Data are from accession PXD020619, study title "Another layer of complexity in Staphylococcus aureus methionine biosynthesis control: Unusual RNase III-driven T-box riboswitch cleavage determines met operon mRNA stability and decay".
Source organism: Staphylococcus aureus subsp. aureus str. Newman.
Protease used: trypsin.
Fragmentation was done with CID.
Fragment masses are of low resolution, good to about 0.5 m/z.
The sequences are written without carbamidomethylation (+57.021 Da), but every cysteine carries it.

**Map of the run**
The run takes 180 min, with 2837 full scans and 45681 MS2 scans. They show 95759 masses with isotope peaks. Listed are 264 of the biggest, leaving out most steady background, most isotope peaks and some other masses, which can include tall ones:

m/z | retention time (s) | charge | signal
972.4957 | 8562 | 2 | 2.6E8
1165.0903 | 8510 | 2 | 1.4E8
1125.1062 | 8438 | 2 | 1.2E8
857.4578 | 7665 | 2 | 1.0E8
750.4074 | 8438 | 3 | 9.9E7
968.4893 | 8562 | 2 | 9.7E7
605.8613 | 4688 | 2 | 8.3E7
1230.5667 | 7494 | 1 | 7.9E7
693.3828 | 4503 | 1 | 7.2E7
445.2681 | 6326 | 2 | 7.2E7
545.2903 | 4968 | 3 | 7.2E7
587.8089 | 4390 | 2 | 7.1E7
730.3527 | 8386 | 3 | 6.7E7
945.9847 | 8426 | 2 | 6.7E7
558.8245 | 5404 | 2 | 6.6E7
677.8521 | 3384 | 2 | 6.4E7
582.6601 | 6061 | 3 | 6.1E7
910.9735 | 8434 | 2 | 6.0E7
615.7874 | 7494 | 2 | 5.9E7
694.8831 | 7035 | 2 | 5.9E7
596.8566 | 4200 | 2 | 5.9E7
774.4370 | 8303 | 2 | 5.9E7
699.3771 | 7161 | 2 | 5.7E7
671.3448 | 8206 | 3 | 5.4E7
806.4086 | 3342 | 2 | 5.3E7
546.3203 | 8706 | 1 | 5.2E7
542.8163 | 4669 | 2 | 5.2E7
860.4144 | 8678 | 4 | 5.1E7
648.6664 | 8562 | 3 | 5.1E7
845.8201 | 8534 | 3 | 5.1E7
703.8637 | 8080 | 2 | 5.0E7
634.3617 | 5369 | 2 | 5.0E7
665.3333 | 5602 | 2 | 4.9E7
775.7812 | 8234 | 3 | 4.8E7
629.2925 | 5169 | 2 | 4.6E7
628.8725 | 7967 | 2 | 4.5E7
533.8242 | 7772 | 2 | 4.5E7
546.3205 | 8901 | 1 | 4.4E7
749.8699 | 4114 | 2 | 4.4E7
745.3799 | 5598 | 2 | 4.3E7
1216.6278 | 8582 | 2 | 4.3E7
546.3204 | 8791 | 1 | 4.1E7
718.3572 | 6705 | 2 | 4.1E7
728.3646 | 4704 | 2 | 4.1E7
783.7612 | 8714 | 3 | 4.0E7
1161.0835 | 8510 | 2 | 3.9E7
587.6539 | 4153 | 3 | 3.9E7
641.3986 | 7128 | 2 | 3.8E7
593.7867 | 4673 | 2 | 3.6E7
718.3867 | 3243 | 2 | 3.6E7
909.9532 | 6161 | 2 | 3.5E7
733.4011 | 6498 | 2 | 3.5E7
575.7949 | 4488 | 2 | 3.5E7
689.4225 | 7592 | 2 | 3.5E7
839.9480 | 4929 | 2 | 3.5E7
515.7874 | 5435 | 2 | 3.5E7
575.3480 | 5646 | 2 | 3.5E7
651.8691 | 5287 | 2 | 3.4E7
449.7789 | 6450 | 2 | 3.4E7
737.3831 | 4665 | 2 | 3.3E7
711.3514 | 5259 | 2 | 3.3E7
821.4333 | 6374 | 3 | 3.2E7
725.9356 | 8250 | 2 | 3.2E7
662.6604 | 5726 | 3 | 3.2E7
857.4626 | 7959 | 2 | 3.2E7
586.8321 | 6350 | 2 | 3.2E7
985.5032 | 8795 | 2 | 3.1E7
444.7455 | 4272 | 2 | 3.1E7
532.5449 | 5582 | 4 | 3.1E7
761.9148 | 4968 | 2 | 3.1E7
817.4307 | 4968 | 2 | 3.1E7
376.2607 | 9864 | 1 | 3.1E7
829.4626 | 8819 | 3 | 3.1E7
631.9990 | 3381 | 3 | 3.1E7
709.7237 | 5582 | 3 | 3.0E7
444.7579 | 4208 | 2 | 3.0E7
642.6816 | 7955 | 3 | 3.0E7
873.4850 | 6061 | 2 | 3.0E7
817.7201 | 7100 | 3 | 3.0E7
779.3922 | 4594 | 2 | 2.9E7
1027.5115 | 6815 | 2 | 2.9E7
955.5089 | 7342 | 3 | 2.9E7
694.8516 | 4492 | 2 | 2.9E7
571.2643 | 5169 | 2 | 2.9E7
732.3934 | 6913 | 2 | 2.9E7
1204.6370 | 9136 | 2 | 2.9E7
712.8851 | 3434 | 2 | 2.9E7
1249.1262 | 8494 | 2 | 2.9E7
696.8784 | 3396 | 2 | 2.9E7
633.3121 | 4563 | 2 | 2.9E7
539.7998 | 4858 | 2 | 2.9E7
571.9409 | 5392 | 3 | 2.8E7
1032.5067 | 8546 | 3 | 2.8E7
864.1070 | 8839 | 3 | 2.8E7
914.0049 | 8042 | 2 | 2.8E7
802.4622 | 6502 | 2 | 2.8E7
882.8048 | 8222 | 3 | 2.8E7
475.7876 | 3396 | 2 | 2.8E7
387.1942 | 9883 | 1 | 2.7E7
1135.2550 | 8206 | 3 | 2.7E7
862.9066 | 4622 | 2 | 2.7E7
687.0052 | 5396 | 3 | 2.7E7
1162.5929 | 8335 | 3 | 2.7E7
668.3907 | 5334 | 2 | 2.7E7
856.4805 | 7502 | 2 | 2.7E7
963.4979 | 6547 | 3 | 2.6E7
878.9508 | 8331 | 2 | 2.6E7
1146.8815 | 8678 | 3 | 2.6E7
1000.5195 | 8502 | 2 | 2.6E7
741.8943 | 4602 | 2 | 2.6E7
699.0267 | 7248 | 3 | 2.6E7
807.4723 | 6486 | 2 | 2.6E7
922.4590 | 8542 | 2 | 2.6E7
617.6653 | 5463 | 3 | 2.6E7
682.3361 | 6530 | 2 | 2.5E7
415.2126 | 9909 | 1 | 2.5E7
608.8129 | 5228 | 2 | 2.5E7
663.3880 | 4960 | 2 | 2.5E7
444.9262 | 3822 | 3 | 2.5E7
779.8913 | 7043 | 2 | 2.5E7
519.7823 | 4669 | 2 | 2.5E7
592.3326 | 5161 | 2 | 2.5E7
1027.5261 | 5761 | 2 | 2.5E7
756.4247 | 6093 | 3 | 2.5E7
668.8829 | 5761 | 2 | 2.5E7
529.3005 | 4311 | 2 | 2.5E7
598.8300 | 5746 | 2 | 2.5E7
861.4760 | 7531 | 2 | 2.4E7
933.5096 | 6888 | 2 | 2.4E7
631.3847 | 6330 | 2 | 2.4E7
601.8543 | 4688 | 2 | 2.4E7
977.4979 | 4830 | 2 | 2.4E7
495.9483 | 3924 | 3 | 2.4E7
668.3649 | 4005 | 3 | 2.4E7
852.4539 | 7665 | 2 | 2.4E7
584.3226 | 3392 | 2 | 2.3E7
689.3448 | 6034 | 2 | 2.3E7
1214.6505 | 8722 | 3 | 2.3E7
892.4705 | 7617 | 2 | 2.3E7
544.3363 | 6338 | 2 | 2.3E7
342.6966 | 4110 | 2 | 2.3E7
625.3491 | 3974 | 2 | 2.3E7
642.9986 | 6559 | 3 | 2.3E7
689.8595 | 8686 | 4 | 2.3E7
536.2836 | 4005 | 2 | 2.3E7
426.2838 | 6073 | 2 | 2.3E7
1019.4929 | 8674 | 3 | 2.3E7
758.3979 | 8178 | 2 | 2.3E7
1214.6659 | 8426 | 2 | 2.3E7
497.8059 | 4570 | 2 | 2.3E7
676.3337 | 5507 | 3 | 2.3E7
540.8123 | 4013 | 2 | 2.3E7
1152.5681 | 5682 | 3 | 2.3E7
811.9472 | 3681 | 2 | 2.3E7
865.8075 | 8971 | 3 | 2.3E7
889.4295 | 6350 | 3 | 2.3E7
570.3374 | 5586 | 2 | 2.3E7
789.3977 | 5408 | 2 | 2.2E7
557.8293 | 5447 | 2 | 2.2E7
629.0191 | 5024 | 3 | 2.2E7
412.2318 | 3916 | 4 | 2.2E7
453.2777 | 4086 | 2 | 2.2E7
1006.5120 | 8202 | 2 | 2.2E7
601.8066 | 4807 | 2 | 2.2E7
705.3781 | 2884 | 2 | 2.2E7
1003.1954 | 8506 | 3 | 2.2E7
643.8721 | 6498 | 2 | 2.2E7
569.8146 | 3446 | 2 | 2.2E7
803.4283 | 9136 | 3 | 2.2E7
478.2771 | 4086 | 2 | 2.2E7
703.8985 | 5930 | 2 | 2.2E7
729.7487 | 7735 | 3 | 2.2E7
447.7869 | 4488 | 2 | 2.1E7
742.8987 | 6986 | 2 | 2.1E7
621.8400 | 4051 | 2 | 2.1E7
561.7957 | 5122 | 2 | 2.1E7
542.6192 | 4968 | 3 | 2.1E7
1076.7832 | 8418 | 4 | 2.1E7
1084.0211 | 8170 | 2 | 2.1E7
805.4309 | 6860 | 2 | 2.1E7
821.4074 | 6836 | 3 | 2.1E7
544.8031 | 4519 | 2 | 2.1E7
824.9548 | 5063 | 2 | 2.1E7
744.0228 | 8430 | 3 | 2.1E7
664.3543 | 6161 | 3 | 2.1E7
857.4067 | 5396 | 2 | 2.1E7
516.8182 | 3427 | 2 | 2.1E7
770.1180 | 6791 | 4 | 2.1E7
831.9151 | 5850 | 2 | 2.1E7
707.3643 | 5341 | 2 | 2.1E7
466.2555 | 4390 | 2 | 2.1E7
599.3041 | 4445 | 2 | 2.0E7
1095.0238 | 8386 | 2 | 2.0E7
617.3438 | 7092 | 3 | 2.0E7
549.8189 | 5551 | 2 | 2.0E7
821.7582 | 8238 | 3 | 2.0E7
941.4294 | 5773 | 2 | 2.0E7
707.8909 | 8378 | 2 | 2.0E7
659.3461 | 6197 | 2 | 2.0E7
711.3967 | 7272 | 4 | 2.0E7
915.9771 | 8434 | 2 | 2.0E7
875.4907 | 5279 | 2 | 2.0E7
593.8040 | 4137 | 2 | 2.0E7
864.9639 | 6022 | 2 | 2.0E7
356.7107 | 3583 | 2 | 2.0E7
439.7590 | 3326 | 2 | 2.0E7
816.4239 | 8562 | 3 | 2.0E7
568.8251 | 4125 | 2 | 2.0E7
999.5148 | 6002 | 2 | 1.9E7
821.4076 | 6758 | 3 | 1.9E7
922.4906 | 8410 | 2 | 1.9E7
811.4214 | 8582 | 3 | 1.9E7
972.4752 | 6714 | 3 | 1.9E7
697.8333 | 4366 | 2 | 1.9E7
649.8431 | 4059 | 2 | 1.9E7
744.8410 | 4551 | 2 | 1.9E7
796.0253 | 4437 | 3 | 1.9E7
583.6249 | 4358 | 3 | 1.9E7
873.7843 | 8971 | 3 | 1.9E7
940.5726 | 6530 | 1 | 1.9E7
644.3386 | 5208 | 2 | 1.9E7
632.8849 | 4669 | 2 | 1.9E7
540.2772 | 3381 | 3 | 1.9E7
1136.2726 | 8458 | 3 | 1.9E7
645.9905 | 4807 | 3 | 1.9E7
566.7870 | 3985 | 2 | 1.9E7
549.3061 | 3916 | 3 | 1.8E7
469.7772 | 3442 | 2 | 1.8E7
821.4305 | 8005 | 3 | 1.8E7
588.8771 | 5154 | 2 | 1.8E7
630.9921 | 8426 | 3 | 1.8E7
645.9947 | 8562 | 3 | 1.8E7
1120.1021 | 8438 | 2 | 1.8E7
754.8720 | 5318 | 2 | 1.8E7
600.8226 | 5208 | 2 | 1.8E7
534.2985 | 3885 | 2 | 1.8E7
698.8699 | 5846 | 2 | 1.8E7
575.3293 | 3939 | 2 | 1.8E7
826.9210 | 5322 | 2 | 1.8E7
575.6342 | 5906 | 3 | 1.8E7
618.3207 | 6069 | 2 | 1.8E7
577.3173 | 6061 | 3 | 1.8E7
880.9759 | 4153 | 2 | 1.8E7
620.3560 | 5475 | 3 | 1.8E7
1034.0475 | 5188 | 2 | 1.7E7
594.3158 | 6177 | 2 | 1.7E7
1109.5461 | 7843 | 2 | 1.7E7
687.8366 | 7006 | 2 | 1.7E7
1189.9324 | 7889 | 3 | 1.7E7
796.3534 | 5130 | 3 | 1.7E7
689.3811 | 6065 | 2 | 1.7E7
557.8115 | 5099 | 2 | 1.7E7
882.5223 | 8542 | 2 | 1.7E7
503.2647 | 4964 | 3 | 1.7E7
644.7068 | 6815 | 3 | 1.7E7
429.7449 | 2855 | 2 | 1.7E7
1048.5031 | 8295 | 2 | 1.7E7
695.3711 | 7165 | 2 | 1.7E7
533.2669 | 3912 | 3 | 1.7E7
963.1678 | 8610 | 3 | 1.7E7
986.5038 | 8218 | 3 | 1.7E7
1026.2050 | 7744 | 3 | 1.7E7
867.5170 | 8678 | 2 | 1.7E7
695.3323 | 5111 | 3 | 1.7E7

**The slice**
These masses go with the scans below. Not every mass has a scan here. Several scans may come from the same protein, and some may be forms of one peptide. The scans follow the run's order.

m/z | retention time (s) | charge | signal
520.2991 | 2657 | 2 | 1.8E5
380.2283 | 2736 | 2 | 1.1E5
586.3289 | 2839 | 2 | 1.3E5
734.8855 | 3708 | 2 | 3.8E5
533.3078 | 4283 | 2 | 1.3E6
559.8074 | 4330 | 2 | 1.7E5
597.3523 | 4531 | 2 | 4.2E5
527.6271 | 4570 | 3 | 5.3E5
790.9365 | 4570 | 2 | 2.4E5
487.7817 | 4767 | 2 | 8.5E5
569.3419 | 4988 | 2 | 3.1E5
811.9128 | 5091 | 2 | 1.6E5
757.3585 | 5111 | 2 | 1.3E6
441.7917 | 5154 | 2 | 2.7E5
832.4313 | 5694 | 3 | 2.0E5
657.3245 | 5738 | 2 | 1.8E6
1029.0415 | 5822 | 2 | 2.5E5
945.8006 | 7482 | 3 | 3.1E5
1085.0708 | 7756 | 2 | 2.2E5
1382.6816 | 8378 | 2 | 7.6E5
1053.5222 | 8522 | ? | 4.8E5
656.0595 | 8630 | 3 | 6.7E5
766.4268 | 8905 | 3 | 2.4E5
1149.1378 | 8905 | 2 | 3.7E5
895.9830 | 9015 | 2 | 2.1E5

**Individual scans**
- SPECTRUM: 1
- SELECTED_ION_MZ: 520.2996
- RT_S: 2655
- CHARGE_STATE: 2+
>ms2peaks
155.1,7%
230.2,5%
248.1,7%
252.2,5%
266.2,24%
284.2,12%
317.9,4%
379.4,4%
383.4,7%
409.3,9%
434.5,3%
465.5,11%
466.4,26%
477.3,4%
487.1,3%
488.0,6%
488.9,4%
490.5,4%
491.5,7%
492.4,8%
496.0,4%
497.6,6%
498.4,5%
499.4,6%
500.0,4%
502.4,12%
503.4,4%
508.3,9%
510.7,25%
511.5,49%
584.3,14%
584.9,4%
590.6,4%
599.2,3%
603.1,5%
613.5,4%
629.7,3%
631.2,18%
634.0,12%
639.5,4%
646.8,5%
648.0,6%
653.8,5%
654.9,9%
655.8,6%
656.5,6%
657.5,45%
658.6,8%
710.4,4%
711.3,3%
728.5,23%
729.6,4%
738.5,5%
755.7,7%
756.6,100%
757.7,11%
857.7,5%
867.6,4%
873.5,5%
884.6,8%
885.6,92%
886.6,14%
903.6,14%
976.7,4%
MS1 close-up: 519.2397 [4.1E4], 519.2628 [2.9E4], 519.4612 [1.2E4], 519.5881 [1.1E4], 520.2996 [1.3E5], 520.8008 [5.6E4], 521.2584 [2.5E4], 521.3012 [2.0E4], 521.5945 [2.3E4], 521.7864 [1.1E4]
Interpretation: R(+10.01)LETFVEK(+8.01)
Conf.: 0.99
Fragment matches:
mz,ion
155.1,y1
252.2,a2
284.2,y2
383.4,y3
409.3,b3
492.4,b4-H2O
511.5,parent-H2O 2+
613.5,y5-H2O
631.2,y5
639.5,b5-H2O
657.5,b5
658.6,b5 M+1
728.5,a6
738.5,b6-H2O
756.6,b6
757.7,b6 M+1
867.6,b7-H2O
873.5,y7
885.6,b7
886.6,b7 M+1

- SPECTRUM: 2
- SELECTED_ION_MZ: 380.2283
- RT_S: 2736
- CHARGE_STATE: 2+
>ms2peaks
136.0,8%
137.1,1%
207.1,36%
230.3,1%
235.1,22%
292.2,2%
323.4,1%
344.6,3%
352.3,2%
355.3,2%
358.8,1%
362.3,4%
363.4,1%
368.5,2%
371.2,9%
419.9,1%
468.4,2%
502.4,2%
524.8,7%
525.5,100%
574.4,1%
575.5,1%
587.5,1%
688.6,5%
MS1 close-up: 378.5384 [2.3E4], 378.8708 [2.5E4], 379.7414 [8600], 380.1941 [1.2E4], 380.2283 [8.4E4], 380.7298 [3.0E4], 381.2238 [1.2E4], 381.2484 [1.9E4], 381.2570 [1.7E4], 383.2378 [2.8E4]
Interpretation: AYGLTVK(+8.01)
Conf.: 0.99
Fragment matches:
mz,ion
136.0,immonium Y
207.1,a2
235.1,b2
355.3,y3
371.2,parent-H2O 2+
468.4,y4
525.5,y5
688.6,y6

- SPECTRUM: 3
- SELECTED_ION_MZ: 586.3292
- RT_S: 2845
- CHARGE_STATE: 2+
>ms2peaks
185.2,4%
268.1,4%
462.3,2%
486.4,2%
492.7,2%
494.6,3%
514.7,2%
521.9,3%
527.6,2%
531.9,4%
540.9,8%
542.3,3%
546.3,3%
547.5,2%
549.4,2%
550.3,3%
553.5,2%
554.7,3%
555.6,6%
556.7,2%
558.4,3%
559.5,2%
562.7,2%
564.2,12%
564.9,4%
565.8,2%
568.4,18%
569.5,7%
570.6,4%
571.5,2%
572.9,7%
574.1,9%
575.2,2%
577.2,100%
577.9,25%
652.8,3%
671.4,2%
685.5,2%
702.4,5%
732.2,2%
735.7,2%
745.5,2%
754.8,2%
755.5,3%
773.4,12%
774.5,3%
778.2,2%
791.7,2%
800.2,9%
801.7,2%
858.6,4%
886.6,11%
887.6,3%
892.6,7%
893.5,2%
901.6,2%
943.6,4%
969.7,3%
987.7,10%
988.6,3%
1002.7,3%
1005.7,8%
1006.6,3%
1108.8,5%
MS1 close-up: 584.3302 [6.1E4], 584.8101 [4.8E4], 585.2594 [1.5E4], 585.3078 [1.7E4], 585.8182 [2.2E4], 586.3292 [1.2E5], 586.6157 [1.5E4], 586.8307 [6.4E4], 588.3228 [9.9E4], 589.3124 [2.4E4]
Interpretation: R(+10.01)ICYVAITR(+10.01)
Conf.: 0.99
Fragment matches:
mz,ion
185.2,y1
577.2,parent-H2O 2+
685.5,b5-NH3
702.4,b5
745.5,a6
755.5,b6-H2O
773.4,b6
774.5,b6 M+1
858.6,a7
886.6,b7
887.6,b7 M+1
892.6,y7
893.5,y7 M+1
987.7,b8
1005.7,y8
1006.6,y8 M+1

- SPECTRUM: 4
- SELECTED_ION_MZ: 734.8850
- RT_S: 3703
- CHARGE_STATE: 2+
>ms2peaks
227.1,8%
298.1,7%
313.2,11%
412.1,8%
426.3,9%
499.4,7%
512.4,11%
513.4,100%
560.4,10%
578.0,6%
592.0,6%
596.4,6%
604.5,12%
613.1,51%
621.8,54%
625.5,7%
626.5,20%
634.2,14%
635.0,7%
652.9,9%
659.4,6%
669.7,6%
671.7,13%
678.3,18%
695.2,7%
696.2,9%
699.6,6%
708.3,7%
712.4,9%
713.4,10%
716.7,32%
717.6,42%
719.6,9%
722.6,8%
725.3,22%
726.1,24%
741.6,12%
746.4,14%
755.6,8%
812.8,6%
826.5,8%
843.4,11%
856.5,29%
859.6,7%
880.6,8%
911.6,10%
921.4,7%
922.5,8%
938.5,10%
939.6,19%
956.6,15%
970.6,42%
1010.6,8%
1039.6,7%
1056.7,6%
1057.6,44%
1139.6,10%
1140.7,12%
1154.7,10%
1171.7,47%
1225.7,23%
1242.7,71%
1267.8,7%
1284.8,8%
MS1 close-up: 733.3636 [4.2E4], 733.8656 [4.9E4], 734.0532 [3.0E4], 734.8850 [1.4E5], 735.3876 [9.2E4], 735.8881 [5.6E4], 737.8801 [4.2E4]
Interpretation: IIANSNDDISLQR(+10.01)
Conf.: 0.99
Fragment matches:
mz,ion
313.2,y2
426.3,y3
499.4,b5
513.4,y4
596.4,b6-NH3
613.1,y11-H2O 2+
621.8,y11 2+
626.5,y5
726.1,parent-H2O 2+
741.6,y6
826.5,b8-NH3
843.4,b8
856.5,y7
938.5,b9-H2O
939.6,b9-NH3
956.6,b9
970.6,y8
1039.6,y9-H2O
1057.6,y9
1139.6,b11-NH3
1154.7,y10-NH3
1171.7,y10
1225.7,y11-NH3
1242.7,y11
1267.8,b12-NH3
1284.8,b12

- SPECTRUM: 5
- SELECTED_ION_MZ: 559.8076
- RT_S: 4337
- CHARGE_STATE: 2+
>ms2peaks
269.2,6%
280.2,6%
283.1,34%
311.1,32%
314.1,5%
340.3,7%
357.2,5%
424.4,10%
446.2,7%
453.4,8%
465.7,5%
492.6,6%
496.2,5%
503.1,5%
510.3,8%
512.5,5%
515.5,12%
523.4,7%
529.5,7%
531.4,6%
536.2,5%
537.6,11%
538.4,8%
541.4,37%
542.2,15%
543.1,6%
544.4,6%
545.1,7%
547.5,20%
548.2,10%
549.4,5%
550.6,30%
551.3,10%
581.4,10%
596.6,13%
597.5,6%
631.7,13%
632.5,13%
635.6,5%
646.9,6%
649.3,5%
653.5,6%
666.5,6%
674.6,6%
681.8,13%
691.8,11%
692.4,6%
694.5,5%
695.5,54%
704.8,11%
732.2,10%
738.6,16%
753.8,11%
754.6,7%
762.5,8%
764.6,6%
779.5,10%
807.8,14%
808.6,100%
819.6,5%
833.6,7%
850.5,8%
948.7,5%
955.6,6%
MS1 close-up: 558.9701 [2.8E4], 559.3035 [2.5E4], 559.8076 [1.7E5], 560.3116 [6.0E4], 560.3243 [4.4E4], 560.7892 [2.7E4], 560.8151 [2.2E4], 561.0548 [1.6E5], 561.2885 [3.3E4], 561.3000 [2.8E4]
Interpretation: YFINQLANK(+8.01)
Conf.: 0.99
Fragment matches:
mz,ion
269.2,y2
283.1,a2
311.1,b2
340.3,y3
424.4,b3
453.4,y4
538.4,b4
550.6,parent-H2O 2+
581.4,y5
649.3,b5-NH3
666.5,b5
695.5,y6
762.5,b6-NH3
779.5,b6
808.6,y7
833.6,b7-NH3
850.5,b7
955.6,y8

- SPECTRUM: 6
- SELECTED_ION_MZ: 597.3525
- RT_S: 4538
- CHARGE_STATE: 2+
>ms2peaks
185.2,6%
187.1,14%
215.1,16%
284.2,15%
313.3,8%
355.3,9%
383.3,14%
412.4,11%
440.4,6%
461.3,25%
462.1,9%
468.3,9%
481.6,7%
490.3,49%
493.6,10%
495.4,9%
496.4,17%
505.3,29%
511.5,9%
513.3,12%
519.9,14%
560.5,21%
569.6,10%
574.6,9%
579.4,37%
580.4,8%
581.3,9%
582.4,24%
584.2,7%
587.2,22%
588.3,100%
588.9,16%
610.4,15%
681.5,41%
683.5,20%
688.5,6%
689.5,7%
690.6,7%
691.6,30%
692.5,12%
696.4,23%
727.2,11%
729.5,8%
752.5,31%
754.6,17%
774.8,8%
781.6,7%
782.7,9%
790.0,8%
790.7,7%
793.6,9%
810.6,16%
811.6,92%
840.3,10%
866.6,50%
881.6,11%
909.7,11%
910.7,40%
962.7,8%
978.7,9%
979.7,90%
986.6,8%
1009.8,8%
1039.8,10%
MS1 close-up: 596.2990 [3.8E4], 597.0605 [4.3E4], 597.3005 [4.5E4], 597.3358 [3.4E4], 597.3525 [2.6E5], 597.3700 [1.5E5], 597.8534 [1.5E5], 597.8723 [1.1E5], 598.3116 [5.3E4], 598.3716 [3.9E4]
Interpretation: TILNAANEVIK(+8.01)
Conf.: 0.99
Fragment matches:
mz,ion
187.1,a2
215.1,b2
481.6,y9-H2O 2+
490.3,y9 2+
495.4,b5-H2O
496.4,y4
513.3,b5
584.2,b6
588.3,parent-H2O 2+
610.4,y5
681.5,y6
752.5,y7
866.6,y8
979.7,y9
1039.8,b10

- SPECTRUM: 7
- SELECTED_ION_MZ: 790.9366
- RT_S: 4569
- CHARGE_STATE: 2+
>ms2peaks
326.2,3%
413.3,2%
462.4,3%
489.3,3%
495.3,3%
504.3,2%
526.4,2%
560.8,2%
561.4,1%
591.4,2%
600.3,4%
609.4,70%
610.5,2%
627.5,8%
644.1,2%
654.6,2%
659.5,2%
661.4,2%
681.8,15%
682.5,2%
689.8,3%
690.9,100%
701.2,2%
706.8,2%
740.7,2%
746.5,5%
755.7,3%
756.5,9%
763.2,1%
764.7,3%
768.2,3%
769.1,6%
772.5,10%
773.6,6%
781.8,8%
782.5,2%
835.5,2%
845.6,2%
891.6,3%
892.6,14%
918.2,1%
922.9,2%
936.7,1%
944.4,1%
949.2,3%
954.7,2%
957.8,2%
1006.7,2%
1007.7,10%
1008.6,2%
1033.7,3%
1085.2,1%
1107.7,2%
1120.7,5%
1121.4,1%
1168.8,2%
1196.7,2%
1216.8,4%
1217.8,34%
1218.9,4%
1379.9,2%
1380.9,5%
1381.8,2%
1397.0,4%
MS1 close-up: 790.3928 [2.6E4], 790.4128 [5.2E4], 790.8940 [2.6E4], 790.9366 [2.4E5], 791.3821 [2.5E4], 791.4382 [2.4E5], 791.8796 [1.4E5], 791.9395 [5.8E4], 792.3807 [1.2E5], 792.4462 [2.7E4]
Interpretation: TVYPLDK(+8.01)ETIIDR(+10.01)
Conf.: 0.99
Fragment matches:
mz,ion
413.3,y3
495.3,y8-H2O 2+
526.4,y4
609.4,y10 2+
627.5,y5
681.8,y11-H2O 2+
690.9,y11 2+
756.5,y6
892.6,y7
1007.7,y8
1008.6,y8 M+1
1120.7,y9
1168.8,b10
1217.8,y10
1218.9,y10 M+1
1380.9,y11
1381.8,y11 M+1

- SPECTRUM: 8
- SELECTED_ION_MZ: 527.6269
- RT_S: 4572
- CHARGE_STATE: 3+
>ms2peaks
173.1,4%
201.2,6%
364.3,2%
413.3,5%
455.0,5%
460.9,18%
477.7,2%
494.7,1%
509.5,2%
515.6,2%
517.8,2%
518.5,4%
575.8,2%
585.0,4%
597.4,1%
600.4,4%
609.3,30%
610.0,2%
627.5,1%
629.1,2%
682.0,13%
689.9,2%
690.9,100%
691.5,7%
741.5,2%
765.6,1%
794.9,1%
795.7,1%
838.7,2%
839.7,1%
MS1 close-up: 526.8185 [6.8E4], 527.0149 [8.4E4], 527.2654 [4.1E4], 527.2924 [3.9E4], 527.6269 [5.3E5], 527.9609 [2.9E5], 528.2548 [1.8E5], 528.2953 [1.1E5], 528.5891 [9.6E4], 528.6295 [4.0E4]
Interpretation: TVYPLDK(+8.01)ETIIDR(+10.01)
Conf.: 0.90
Fragment matches:
mz,ion
173.1,a2
201.2,b2
364.3,b3
460.9,y11 3+ or b4
575.8,b10-H2O 2+
585.0,b10 2+
600.4,y10-H2O 2+
609.3,y10 2+
682.0,y11-H2O 2+
690.9,y11 2+

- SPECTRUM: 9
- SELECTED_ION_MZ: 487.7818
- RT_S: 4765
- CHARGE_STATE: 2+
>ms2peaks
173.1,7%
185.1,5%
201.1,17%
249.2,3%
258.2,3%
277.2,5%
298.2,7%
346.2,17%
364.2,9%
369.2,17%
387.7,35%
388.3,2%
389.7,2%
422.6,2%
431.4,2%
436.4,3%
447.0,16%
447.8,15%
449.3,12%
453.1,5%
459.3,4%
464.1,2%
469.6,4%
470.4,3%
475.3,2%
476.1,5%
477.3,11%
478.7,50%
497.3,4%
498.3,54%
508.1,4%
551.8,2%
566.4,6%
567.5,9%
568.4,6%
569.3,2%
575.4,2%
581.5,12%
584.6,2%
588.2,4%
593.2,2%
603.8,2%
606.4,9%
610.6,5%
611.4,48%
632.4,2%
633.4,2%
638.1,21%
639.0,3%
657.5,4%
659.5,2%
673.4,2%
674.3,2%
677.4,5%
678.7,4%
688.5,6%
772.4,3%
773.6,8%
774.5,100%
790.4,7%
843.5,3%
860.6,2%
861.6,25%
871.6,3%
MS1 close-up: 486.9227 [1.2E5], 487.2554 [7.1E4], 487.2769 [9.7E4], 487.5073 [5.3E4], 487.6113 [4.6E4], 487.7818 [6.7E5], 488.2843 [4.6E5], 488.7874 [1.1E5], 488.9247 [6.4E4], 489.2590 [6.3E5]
Interpretation: LSYLEAIR(+10.01)
Conf.: 0.99
Fragment matches:
mz,ion
173.1,a2
185.1,y1
201.1,b2
298.2,y2
346.2,b3-H2O
364.2,b3
369.2,y3
387.7,y6 2+
431.4,y7 2+
449.3,a4
459.3,b4-H2O
477.3,b4
478.7,parent-H2O 2+
498.3,y4
588.2,b5-H2O
606.4,b5
611.4,y5
677.4,b6
772.4,b7-H2O
774.5,y6
790.4,b7
843.5,y7-H2O
861.6,y7

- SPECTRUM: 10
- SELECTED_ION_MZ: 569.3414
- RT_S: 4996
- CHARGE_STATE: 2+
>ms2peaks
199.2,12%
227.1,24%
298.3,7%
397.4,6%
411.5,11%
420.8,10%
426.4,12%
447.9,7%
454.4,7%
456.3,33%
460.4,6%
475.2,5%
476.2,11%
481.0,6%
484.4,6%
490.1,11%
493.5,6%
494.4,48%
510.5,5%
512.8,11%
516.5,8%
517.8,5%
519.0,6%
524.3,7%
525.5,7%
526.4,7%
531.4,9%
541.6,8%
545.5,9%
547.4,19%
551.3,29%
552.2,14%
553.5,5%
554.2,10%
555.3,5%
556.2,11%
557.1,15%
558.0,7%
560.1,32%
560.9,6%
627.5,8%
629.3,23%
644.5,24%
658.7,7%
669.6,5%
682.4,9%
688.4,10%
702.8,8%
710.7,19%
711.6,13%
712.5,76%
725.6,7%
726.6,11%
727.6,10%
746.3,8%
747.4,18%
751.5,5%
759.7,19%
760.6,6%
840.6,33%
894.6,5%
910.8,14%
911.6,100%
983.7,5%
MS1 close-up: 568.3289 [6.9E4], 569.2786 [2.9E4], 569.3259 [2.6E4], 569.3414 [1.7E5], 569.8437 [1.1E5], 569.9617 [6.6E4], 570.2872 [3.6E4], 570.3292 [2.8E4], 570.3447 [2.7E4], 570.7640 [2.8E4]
Interpretation: LLAQFAPIEK(+8.01)
Conf.: 0.99
Fragment matches:
mz,ion
199.2,a2
227.1,b2
298.3,b3
397.4,y3
420.8,y7 2+
426.4,b4
456.3,y8 2+
494.4,y4
545.5,a5
547.4,y5-H2O
560.1,parent-H2O 2+
627.5,b6-NH3
644.5,b6
712.5,y6
840.6,y7
894.6,y8-NH3
911.6,y8
983.7,b9

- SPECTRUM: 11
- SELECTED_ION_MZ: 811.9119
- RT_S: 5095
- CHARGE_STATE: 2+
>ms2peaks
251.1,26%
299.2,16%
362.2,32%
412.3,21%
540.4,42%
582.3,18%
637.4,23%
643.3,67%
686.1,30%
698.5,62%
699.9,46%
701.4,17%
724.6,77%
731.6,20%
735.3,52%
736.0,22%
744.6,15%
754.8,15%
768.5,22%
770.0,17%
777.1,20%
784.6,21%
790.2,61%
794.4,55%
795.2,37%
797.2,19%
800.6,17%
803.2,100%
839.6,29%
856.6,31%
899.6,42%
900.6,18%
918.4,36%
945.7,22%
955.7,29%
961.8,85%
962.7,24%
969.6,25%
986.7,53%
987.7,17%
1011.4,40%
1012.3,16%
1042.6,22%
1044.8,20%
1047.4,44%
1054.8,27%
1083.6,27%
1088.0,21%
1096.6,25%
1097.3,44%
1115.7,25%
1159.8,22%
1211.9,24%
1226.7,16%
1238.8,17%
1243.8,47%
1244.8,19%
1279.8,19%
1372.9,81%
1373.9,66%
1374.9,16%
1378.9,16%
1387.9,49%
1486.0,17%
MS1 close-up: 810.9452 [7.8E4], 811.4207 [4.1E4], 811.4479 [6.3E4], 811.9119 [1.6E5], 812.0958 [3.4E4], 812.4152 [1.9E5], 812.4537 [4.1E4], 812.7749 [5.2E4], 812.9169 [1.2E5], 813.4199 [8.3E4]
Interpretation: HLEQEFDALQINR(+10.01)
Conf.: 0.99
Fragment matches:
mz,ion
299.2,y2
412.3,y3
540.4,y4
637.4,b5
724.6,y6
784.6,b6
803.2,parent-H2O 2+
839.6,y7
899.6,b7
900.6,b7 M+1
969.6,y8-NH3
986.7,y8
987.7,y8 M+1
1083.6,b9
1115.7,y9
1226.7,y10-NH3
1243.8,y10
1244.8,y10 M+1
1372.9,y11
1373.9,y11 M+1
1486.0,y12

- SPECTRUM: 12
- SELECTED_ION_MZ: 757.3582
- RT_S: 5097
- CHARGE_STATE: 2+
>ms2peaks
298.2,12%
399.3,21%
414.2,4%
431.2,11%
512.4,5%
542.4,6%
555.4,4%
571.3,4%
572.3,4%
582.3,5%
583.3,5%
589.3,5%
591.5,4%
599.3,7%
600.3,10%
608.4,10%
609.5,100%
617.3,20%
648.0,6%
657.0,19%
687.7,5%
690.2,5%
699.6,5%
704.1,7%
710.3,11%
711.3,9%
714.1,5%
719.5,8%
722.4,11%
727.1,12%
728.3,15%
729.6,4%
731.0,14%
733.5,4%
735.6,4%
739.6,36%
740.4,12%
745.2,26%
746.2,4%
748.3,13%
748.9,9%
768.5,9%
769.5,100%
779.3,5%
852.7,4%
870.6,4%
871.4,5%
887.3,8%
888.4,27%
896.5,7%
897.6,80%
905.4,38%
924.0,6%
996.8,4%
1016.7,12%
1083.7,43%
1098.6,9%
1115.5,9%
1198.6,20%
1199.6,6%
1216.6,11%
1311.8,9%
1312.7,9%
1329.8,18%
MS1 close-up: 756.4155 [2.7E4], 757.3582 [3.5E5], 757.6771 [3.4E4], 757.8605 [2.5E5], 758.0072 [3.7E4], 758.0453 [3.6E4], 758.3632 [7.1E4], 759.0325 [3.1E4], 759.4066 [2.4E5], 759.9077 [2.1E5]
Interpretation: SNNDWQCPLTIR(+10.01)
Conf.: 0.99
Fragment matches:
mz,ion
298.2,b3-H2O or y2
399.3,y3
414.2,b4-NH3
431.2,b4
512.4,y4
542.4,y8 2+
589.3,a5
591.5,y5-H2O
599.3,b5-H2O
600.3,b5-NH3
609.5,y5
617.3,b5
657.0,y10 2+
714.1,y11 2+
728.3,b6-NH3
745.2,b6
746.2,b6 M+1
748.3,parent-H2O 2+
769.5,y6
887.3,b7-H2O
897.6,y7
905.4,b7
1083.7,y8
1098.6,b9-NH3
1115.5,b9
1198.6,y9
1216.6,b10
1312.7,y10
1329.8,b11

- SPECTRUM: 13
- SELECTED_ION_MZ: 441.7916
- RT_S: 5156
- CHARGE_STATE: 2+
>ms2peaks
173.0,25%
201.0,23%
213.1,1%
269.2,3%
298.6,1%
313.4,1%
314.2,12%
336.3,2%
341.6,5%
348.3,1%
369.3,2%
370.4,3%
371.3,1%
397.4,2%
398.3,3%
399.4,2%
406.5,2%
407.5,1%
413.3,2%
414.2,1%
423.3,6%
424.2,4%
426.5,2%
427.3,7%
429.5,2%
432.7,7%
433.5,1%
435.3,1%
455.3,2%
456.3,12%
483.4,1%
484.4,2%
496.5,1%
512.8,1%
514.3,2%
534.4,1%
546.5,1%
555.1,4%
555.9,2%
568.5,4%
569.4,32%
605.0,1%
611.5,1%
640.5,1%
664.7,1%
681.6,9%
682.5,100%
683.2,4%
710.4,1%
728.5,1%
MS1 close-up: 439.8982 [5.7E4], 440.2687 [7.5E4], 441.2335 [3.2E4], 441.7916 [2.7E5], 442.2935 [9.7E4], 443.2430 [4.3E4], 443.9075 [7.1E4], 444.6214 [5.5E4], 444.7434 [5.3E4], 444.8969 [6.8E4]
Interpretation: SLLLSLTK(+8.01)
Conf.: 0.99
Fragment matches:
mz,ion
173.0,a2
201.0,b2
314.2,b3
398.3,y7 2+
427.3,b4
456.3,y4
569.4,y5
682.5,y6

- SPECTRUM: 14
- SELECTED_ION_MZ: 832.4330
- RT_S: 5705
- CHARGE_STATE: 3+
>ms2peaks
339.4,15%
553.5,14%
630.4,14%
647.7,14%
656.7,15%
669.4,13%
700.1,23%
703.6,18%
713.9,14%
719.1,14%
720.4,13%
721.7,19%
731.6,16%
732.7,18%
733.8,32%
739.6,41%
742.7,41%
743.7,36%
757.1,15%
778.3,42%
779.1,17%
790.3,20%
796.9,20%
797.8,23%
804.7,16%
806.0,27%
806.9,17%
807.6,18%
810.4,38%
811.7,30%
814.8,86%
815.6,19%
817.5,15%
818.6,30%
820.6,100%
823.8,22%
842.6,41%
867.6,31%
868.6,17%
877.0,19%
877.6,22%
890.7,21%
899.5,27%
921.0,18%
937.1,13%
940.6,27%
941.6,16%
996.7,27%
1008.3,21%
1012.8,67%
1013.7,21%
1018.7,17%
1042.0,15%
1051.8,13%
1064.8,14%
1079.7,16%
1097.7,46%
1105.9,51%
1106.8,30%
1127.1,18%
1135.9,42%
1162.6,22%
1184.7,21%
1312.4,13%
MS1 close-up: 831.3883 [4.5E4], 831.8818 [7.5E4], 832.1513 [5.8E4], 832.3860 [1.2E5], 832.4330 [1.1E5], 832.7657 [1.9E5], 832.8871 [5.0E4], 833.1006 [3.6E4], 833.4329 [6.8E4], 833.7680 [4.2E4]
Interpretation: K(+8.01)GYCLLVGIGQNSTEQDADVIAK(+8.01)
Conf.: 0.99
Fragment matches:
mz,ion
339.4,y3 or b3-H2O
553.5,y5
630.4,b5
647.7,b12-H2O 2+
656.7,b12 2+
700.1,b13 2+
739.6,y7
742.7,y14 2+
806.0,b15-H2O 2+
842.6,b7
867.6,y8
868.6,y8 M+1
877.0,y17 2+
899.5,b8
996.7,y9
1012.8,b9
1013.7,b9 M+1
1051.8,b10-H2O
1097.7,y10
1135.9,b21 2+
1184.7,y11

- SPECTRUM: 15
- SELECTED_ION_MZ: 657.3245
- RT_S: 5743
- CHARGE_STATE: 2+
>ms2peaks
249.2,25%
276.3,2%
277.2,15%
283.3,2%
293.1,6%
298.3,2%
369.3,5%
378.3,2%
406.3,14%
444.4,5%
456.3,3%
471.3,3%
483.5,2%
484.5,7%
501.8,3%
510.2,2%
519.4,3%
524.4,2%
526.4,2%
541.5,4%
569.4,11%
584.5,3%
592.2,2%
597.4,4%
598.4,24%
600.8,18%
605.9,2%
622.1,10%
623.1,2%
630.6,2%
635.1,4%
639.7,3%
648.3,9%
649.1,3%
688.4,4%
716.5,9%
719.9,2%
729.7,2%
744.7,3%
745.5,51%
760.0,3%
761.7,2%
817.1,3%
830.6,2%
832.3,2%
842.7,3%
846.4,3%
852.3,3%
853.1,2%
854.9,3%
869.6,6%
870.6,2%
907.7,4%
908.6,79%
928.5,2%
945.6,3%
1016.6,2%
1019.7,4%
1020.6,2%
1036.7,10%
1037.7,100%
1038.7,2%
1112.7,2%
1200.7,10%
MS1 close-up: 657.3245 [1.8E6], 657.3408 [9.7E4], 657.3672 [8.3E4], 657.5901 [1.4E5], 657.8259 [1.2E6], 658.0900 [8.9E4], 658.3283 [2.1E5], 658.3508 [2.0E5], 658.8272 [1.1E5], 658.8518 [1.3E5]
Interpretation: IYEYFNDALR(+10.01)
Conf.: 0.99
Fragment matches:
mz,ion
249.2,a2
277.2,b2
298.3,y2
369.3,y3
406.3,b3
484.5,y4
519.4,y8 2+
541.5,a4
569.4,b4
598.4,y5
600.8,y9 2+
648.3,parent-H2O 2+
688.4,a5
716.5,b5
745.5,y6
908.6,y7
928.5,b7-NH3
945.6,b7
1016.6,b8
1019.7,y8-H2O
1037.7,y8
1038.7,y8 M+1
1112.7,b9-NH3
1200.7,y9

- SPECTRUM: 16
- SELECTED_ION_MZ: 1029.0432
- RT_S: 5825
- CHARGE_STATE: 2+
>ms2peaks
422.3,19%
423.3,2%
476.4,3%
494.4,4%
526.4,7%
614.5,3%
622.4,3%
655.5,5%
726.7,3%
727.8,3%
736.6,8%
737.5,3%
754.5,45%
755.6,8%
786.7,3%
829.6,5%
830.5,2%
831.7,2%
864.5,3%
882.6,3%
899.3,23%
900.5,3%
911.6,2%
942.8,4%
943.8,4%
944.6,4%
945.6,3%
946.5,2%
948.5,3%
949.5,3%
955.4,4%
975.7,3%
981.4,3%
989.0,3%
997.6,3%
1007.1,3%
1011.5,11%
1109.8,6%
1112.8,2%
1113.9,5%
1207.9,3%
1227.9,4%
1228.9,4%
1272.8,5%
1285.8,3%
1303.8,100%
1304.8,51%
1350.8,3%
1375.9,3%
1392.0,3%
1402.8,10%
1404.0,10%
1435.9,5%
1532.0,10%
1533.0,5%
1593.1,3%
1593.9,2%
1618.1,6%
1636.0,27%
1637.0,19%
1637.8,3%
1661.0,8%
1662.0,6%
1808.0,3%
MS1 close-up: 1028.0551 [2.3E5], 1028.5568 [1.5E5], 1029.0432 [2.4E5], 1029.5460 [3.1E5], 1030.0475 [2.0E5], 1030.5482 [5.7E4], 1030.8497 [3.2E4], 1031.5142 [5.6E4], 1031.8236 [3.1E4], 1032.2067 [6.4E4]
Interpretation: FLK(+8.01)EEVPEEYYTVPLGK(+8.01)
Conf.: 0.99
Fragment matches:
mz,ion
422.3,y4
423.3,y4 M+1
526.4,b4
622.4,y6
655.5,b5
726.7,a6
736.6,b6-H2O
754.5,b6
755.6,b6 M+1
899.3,y15 2+
1109.8,b9
1272.8,b10
1285.8,y11-H2O
1303.8,y11
1304.8,y11 M+1
1402.8,y12
1404.0,y12 M+1
1435.9,b11
1532.0,y13
1533.0,y13 M+1
1636.0,b13
1637.0,b13 M+1
1661.0,y14
1662.0,y14 M+1

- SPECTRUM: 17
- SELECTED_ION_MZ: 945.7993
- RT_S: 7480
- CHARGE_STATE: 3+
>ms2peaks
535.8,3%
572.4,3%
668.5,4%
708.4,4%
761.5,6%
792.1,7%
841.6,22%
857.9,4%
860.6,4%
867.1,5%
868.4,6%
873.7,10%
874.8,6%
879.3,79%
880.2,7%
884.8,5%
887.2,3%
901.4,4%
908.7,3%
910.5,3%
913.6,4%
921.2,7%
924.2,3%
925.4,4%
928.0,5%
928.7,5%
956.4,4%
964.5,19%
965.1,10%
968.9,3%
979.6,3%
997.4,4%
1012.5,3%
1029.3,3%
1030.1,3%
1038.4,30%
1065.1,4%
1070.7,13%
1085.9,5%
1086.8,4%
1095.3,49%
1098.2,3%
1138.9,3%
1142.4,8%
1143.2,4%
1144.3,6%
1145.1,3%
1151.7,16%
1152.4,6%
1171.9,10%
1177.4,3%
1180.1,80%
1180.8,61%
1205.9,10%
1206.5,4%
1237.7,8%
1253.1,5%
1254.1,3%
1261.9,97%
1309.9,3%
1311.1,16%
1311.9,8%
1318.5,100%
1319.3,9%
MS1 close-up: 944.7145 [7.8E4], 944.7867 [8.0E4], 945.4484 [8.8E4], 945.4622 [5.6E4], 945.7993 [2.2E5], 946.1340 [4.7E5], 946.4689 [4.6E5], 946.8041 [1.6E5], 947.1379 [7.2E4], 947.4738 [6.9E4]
Interpretation: TVLYGLNFSEEDFNK(+8.01)PINDFSGGQK(+8.01)
Conf.: 0.99
Fragment matches:
mz,ion
761.5,b7
792.1,y14 2+
841.6,y22 3+
879.3,y23 3+
964.5,y17 2+
1038.4,y18 2+
1070.7,y10
1095.3,y19 2+
1151.7,y20 2+
1180.1,y21 2+
1206.5,y11
1261.9,y22 2+
1318.5,y23 2+

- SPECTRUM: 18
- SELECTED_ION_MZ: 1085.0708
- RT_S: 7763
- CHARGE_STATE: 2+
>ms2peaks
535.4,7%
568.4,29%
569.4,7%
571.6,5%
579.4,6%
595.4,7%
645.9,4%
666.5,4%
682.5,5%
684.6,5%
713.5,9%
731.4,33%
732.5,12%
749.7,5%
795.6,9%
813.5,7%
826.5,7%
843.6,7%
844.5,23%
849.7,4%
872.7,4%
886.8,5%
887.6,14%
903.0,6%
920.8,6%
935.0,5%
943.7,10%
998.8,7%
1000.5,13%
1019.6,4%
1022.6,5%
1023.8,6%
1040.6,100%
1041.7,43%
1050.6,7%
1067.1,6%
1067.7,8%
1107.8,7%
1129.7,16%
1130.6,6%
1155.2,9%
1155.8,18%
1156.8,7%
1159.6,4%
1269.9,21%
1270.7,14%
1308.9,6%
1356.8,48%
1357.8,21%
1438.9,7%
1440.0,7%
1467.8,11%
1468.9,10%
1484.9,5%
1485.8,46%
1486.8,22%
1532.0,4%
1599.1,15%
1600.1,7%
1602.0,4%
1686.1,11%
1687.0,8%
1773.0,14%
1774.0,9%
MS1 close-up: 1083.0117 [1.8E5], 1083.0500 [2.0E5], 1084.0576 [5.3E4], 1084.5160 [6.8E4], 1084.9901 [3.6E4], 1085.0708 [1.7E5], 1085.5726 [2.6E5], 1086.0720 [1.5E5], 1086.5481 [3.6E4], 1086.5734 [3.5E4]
Interpretation: GLLLSSIESNDPVLYFEHK(+8.01)
Conf.: 0.99
Fragment matches:
mz,ion
568.4,y4
569.4,y4 M+1
571.6,b6
666.5,b7-H2O
684.6,b7
713.5,y5-H2O
731.4,y5
732.5,y5 M+1
795.6,b8-H2O
813.5,b8
826.5,y6-H2O
843.6,y14 2+
844.5,y6
872.7,a9
943.7,y7 or y16 2+
1022.6,y8-H2O
1040.6,y8
1041.7,y8 M+1
1129.7,b11
1130.6,b11 M+1
1155.8,y9
1156.8,y9 M+1
1269.9,y10
1270.7,y10 M+1
1308.9,b13-NH3
1356.8,y11
1357.8,y11 M+1
1438.9,b14
1440.0,b14 M+1
1467.8,y12-H2O
1468.9,y12-H2O M+1
1485.8,y12
1486.8,y12 M+1
1599.1,y13
1600.1,y13 M+1
1602.0,b15
1686.1,y14
1687.0,y14 M+1
1773.0,y15
1774.0,y15 M+1

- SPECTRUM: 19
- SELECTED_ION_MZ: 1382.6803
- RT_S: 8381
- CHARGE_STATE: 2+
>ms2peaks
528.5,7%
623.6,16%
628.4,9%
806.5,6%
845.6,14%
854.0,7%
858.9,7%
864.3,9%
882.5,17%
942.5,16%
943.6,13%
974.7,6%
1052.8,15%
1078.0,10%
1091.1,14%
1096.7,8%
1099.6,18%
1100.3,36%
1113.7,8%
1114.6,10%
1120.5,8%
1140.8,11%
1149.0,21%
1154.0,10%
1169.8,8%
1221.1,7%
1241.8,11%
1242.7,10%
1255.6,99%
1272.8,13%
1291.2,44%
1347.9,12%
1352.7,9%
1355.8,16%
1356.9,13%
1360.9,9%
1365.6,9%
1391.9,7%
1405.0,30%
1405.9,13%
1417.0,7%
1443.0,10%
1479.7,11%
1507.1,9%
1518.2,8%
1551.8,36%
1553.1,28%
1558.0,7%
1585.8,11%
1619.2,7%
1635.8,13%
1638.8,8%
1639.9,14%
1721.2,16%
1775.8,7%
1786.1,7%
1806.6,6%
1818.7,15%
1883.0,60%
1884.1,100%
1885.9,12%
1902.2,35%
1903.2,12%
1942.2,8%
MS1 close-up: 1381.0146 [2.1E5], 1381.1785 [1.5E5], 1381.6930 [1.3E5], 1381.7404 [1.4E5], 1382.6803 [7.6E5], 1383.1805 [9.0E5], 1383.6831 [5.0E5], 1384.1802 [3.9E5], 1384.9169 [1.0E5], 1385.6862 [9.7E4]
Interpretation: LAAPDVPSMPFSPVLENEIMMNPEK(+8.01)
Conf.: 0.90
Fragment matches:
mz,ion
864.3,b9-H2O
882.5,b9
1096.7,y9-NH3
1099.6,y19 2+
1113.7,y9
1149.0,y20 2+
1355.8,y11
1356.9,y11 M+1
1391.9,b14-H2O
1551.8,y13
1638.8,y14
1786.1,y15
1883.0,y16

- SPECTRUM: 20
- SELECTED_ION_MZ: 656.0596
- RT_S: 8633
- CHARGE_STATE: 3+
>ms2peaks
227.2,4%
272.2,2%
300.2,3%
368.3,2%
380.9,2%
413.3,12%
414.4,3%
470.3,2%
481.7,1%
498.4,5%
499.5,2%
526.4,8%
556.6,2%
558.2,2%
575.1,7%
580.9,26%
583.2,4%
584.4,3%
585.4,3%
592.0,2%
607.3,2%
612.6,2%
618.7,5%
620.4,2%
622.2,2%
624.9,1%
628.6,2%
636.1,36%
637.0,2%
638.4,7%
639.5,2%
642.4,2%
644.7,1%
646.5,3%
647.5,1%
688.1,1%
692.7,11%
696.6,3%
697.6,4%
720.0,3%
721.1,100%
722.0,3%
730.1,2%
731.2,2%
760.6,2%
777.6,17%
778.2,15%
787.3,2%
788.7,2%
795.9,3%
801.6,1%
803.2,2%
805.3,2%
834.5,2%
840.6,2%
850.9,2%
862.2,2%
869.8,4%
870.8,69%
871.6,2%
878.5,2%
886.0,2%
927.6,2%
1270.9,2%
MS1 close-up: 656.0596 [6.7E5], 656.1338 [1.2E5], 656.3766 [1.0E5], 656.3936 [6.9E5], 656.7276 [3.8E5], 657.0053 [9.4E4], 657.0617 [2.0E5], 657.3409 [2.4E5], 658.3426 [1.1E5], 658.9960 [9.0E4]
Interpretation: LLWLGIPDDAIIGALHIK(+8.01)
Conf.: 0.90
Fragment matches:
mz,ion
227.2,b2
413.3,b3
414.4,b3 M+1
498.4,a4
526.4,b4
580.9,y16 3+
583.2,b5
618.7,y17 3+
636.1,y12 2+
646.5,y6
647.5,y6 M+1
692.7,y13 2+
696.6,b6
721.1,y14 2+
777.6,y15 2+
870.8,y16 2+
1270.9,y12

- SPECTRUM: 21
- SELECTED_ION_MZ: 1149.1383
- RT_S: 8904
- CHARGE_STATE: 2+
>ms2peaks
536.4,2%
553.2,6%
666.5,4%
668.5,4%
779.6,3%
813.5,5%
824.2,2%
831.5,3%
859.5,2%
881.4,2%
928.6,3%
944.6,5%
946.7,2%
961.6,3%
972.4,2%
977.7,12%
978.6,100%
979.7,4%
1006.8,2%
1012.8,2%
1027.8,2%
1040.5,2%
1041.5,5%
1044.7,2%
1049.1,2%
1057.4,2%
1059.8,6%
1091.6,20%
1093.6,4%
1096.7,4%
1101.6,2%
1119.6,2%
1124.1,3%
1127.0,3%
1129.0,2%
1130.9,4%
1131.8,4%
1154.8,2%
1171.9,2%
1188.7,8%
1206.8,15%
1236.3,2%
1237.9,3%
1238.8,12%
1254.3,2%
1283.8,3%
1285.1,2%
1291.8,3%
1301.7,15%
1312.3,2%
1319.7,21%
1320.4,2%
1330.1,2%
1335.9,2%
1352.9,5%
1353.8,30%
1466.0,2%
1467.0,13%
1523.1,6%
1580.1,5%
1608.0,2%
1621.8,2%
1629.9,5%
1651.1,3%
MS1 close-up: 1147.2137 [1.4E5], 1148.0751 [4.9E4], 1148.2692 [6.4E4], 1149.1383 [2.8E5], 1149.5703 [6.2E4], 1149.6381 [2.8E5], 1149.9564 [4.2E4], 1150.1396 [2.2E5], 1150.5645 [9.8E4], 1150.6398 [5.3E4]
Interpretation: LFSIGEALIDFIPNVTNANLK(+8.01)
Conf.: 0.90
Fragment matches:
mz,ion
668.5,y6
813.5,b8-H2O
831.5,b8
944.6,b9
961.6,y9-NH3
978.6,y9
979.7,y9 M+1
1041.5,b10-H2O
1059.8,b10
1091.6,y10
1188.7,b11-H2O
1206.8,b11
1238.8,y11
1291.8,a12
1301.7,b12-H2O
1319.7,b12
1353.8,y12
1467.0,y13
1580.1,y14
1629.9,b15
1651.1,y15

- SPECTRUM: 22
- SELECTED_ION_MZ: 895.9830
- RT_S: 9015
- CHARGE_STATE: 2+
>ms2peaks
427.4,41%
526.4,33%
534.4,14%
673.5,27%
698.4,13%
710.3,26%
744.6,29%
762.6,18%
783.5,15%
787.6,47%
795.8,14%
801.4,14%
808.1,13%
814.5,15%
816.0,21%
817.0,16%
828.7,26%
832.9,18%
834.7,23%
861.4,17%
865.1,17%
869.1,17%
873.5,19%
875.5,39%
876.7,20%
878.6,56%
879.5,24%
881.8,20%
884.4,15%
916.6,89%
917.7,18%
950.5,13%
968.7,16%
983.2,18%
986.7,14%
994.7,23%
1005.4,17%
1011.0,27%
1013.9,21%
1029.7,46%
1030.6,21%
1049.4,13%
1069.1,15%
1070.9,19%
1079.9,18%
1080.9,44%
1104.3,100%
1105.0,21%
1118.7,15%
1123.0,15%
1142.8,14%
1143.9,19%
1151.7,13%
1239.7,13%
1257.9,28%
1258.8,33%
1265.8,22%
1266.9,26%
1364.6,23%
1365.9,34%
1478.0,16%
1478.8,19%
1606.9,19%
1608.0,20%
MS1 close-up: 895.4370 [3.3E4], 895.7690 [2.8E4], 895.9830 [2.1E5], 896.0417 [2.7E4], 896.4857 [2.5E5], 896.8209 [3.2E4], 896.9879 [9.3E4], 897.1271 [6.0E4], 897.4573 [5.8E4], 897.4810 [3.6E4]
Interpretation: SAYLVDLLENFVLER(+10.01)
Conf.: 0.99
Fragment matches:
mz,ion
427.4,y3
526.4,y4
534.4,b5
673.5,y5
762.6,b7
787.6,y6
875.5,b8
916.6,y7
917.7,y7 M+1
986.7,b9-H2O
1029.7,y8
1030.6,y8 M+1
1118.7,b10
1142.8,y9
1257.9,y10
1265.8,b11
1478.0,b13
1606.9,b14
1608.0,b14 M+1

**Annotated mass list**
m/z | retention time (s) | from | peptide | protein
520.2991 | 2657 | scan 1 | R(+10.01)LETFVEK(+8.01) | ABC transporter, ATP-binding protein (A0A0H3K9N2)
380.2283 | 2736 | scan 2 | AYGLTVK(+8.01) | dtd
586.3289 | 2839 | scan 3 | R(+10.01)ICYVAITR(+10.01) | pcrA
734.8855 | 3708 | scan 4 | IIANSNDDISLQR(+10.01) | pcrA
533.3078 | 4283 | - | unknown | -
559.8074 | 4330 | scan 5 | YFINQLANK(+8.01) | ABC transporter, ATP-binding protein (A0A0H3K9N2)
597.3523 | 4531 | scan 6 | TILNAANEVIK(+8.01) | pcrA
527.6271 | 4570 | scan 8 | TVYPLDK(+8.01)ETIIDR(+10.01) | Pyruvate dehydrogenase E1 component subunit beta (A0A0H3KGN6)
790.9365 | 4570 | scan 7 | TVYPLDK(+8.01)ETIIDR(+10.01) | Pyruvate dehydrogenase E1 component subunit beta (A0A0H3KGN6)
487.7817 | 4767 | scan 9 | LSYLEAIR(+10.01) | Pyruvate dehydrogenase E1 component subunit beta (A0A0H3KGN6)
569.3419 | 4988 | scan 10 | LLAQFAPIEK(+8.01) | pcrA
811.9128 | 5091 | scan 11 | HLEQEFDALQINR(+10.01) | addB
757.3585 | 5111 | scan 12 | SNNDWQCPLTIR(+10.01) | Pyruvate dehydrogenase E1 component subunit beta (A0A0H3KGN6)
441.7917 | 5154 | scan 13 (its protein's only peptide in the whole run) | SLLLSLTK(+8.01) | hepT (rests on one peptide)
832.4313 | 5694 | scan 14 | K(+8.01)GYCLLVGIGQNSTEQDADVIAK(+8.01) | dtd
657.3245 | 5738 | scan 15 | IYEYFNDALR(+10.01) | dtd
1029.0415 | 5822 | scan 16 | FLK(+8.01)EEVPEEYYTVPLGK(+8.01) | Pyruvate dehydrogenase E1 component subunit beta (A0A0H3KGN6)
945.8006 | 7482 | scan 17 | TVLYGLNFSEEDFNK(+8.01)PINDFSGGQK(+8.01) | ABC transporter, ATP-binding protein (A0A0H3K9N2)
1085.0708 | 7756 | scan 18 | GLLLSSIESNDPVLYFEHK(+8.01) | Pyruvate dehydrogenase E1 component subunit beta (A0A0H3KGN6)
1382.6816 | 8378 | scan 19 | LAAPDVPSMPFSPVLENEIMMNPEK(+8.01) | Pyruvate dehydrogenase E1 component subunit beta (A0A0H3KGN6)
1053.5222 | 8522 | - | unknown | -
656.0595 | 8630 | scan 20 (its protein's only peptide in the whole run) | LLWLGIPDDAIIGALHIK(+8.01) | Glyoxalase (A0A0H3K8B1) (rests on one peptide)
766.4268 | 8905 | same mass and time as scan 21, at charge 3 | LFSIGEALIDFIPNVTNANLK(+8.01) | Uncharacterized protein (A0A0H3K9I5)
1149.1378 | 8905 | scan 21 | LFSIGEALIDFIPNVTNANLK(+8.01) | Uncharacterized protein (A0A0H3K9I5)
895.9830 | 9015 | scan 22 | SAYLVDLLENFVLER(+10.01) | addB

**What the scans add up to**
- Scans 1, 5 and 17: 3 peptides of ABC transporter, ATP-binding protein (NWMN_1954, A0A0H3K9N2). These scans cover residues 148-172, 275-282 and 504-512 of its 642 residues.
- Scans 2, 14 and 15: 3 peptides of D-aminoacyl-tRNA deacylase (dtd, A6QHH5). These scans cover residues 24-46 and 104-120 of its 150 residues.
- Scans 3, 4, 6 and 10: 4 peptides of ATP-dependent DNA helicase PcrA (pcrA, P64318). These scans cover residues 287-297, 396-408, 595-603 and 718-727 of its 730 residues.
- Scans 7, 8, 9, 12, 16, 18 and 19: 6 peptides of Pyruvate dehydrogenase E1 component subunit beta (NWMN_1422, A0A0H3KGN6). These scans cover residues 4-11, 105-116, 156-174, 179-195, 238-250 and 292-316 of its 327 residues.
- Scans 11 and 22: 2 peptides of ATP-dependent helicase/deoxyribonuclease subunit B (addB, A6QFH7). These scans cover residues 281-293 and 406-420 of its 1158 residues.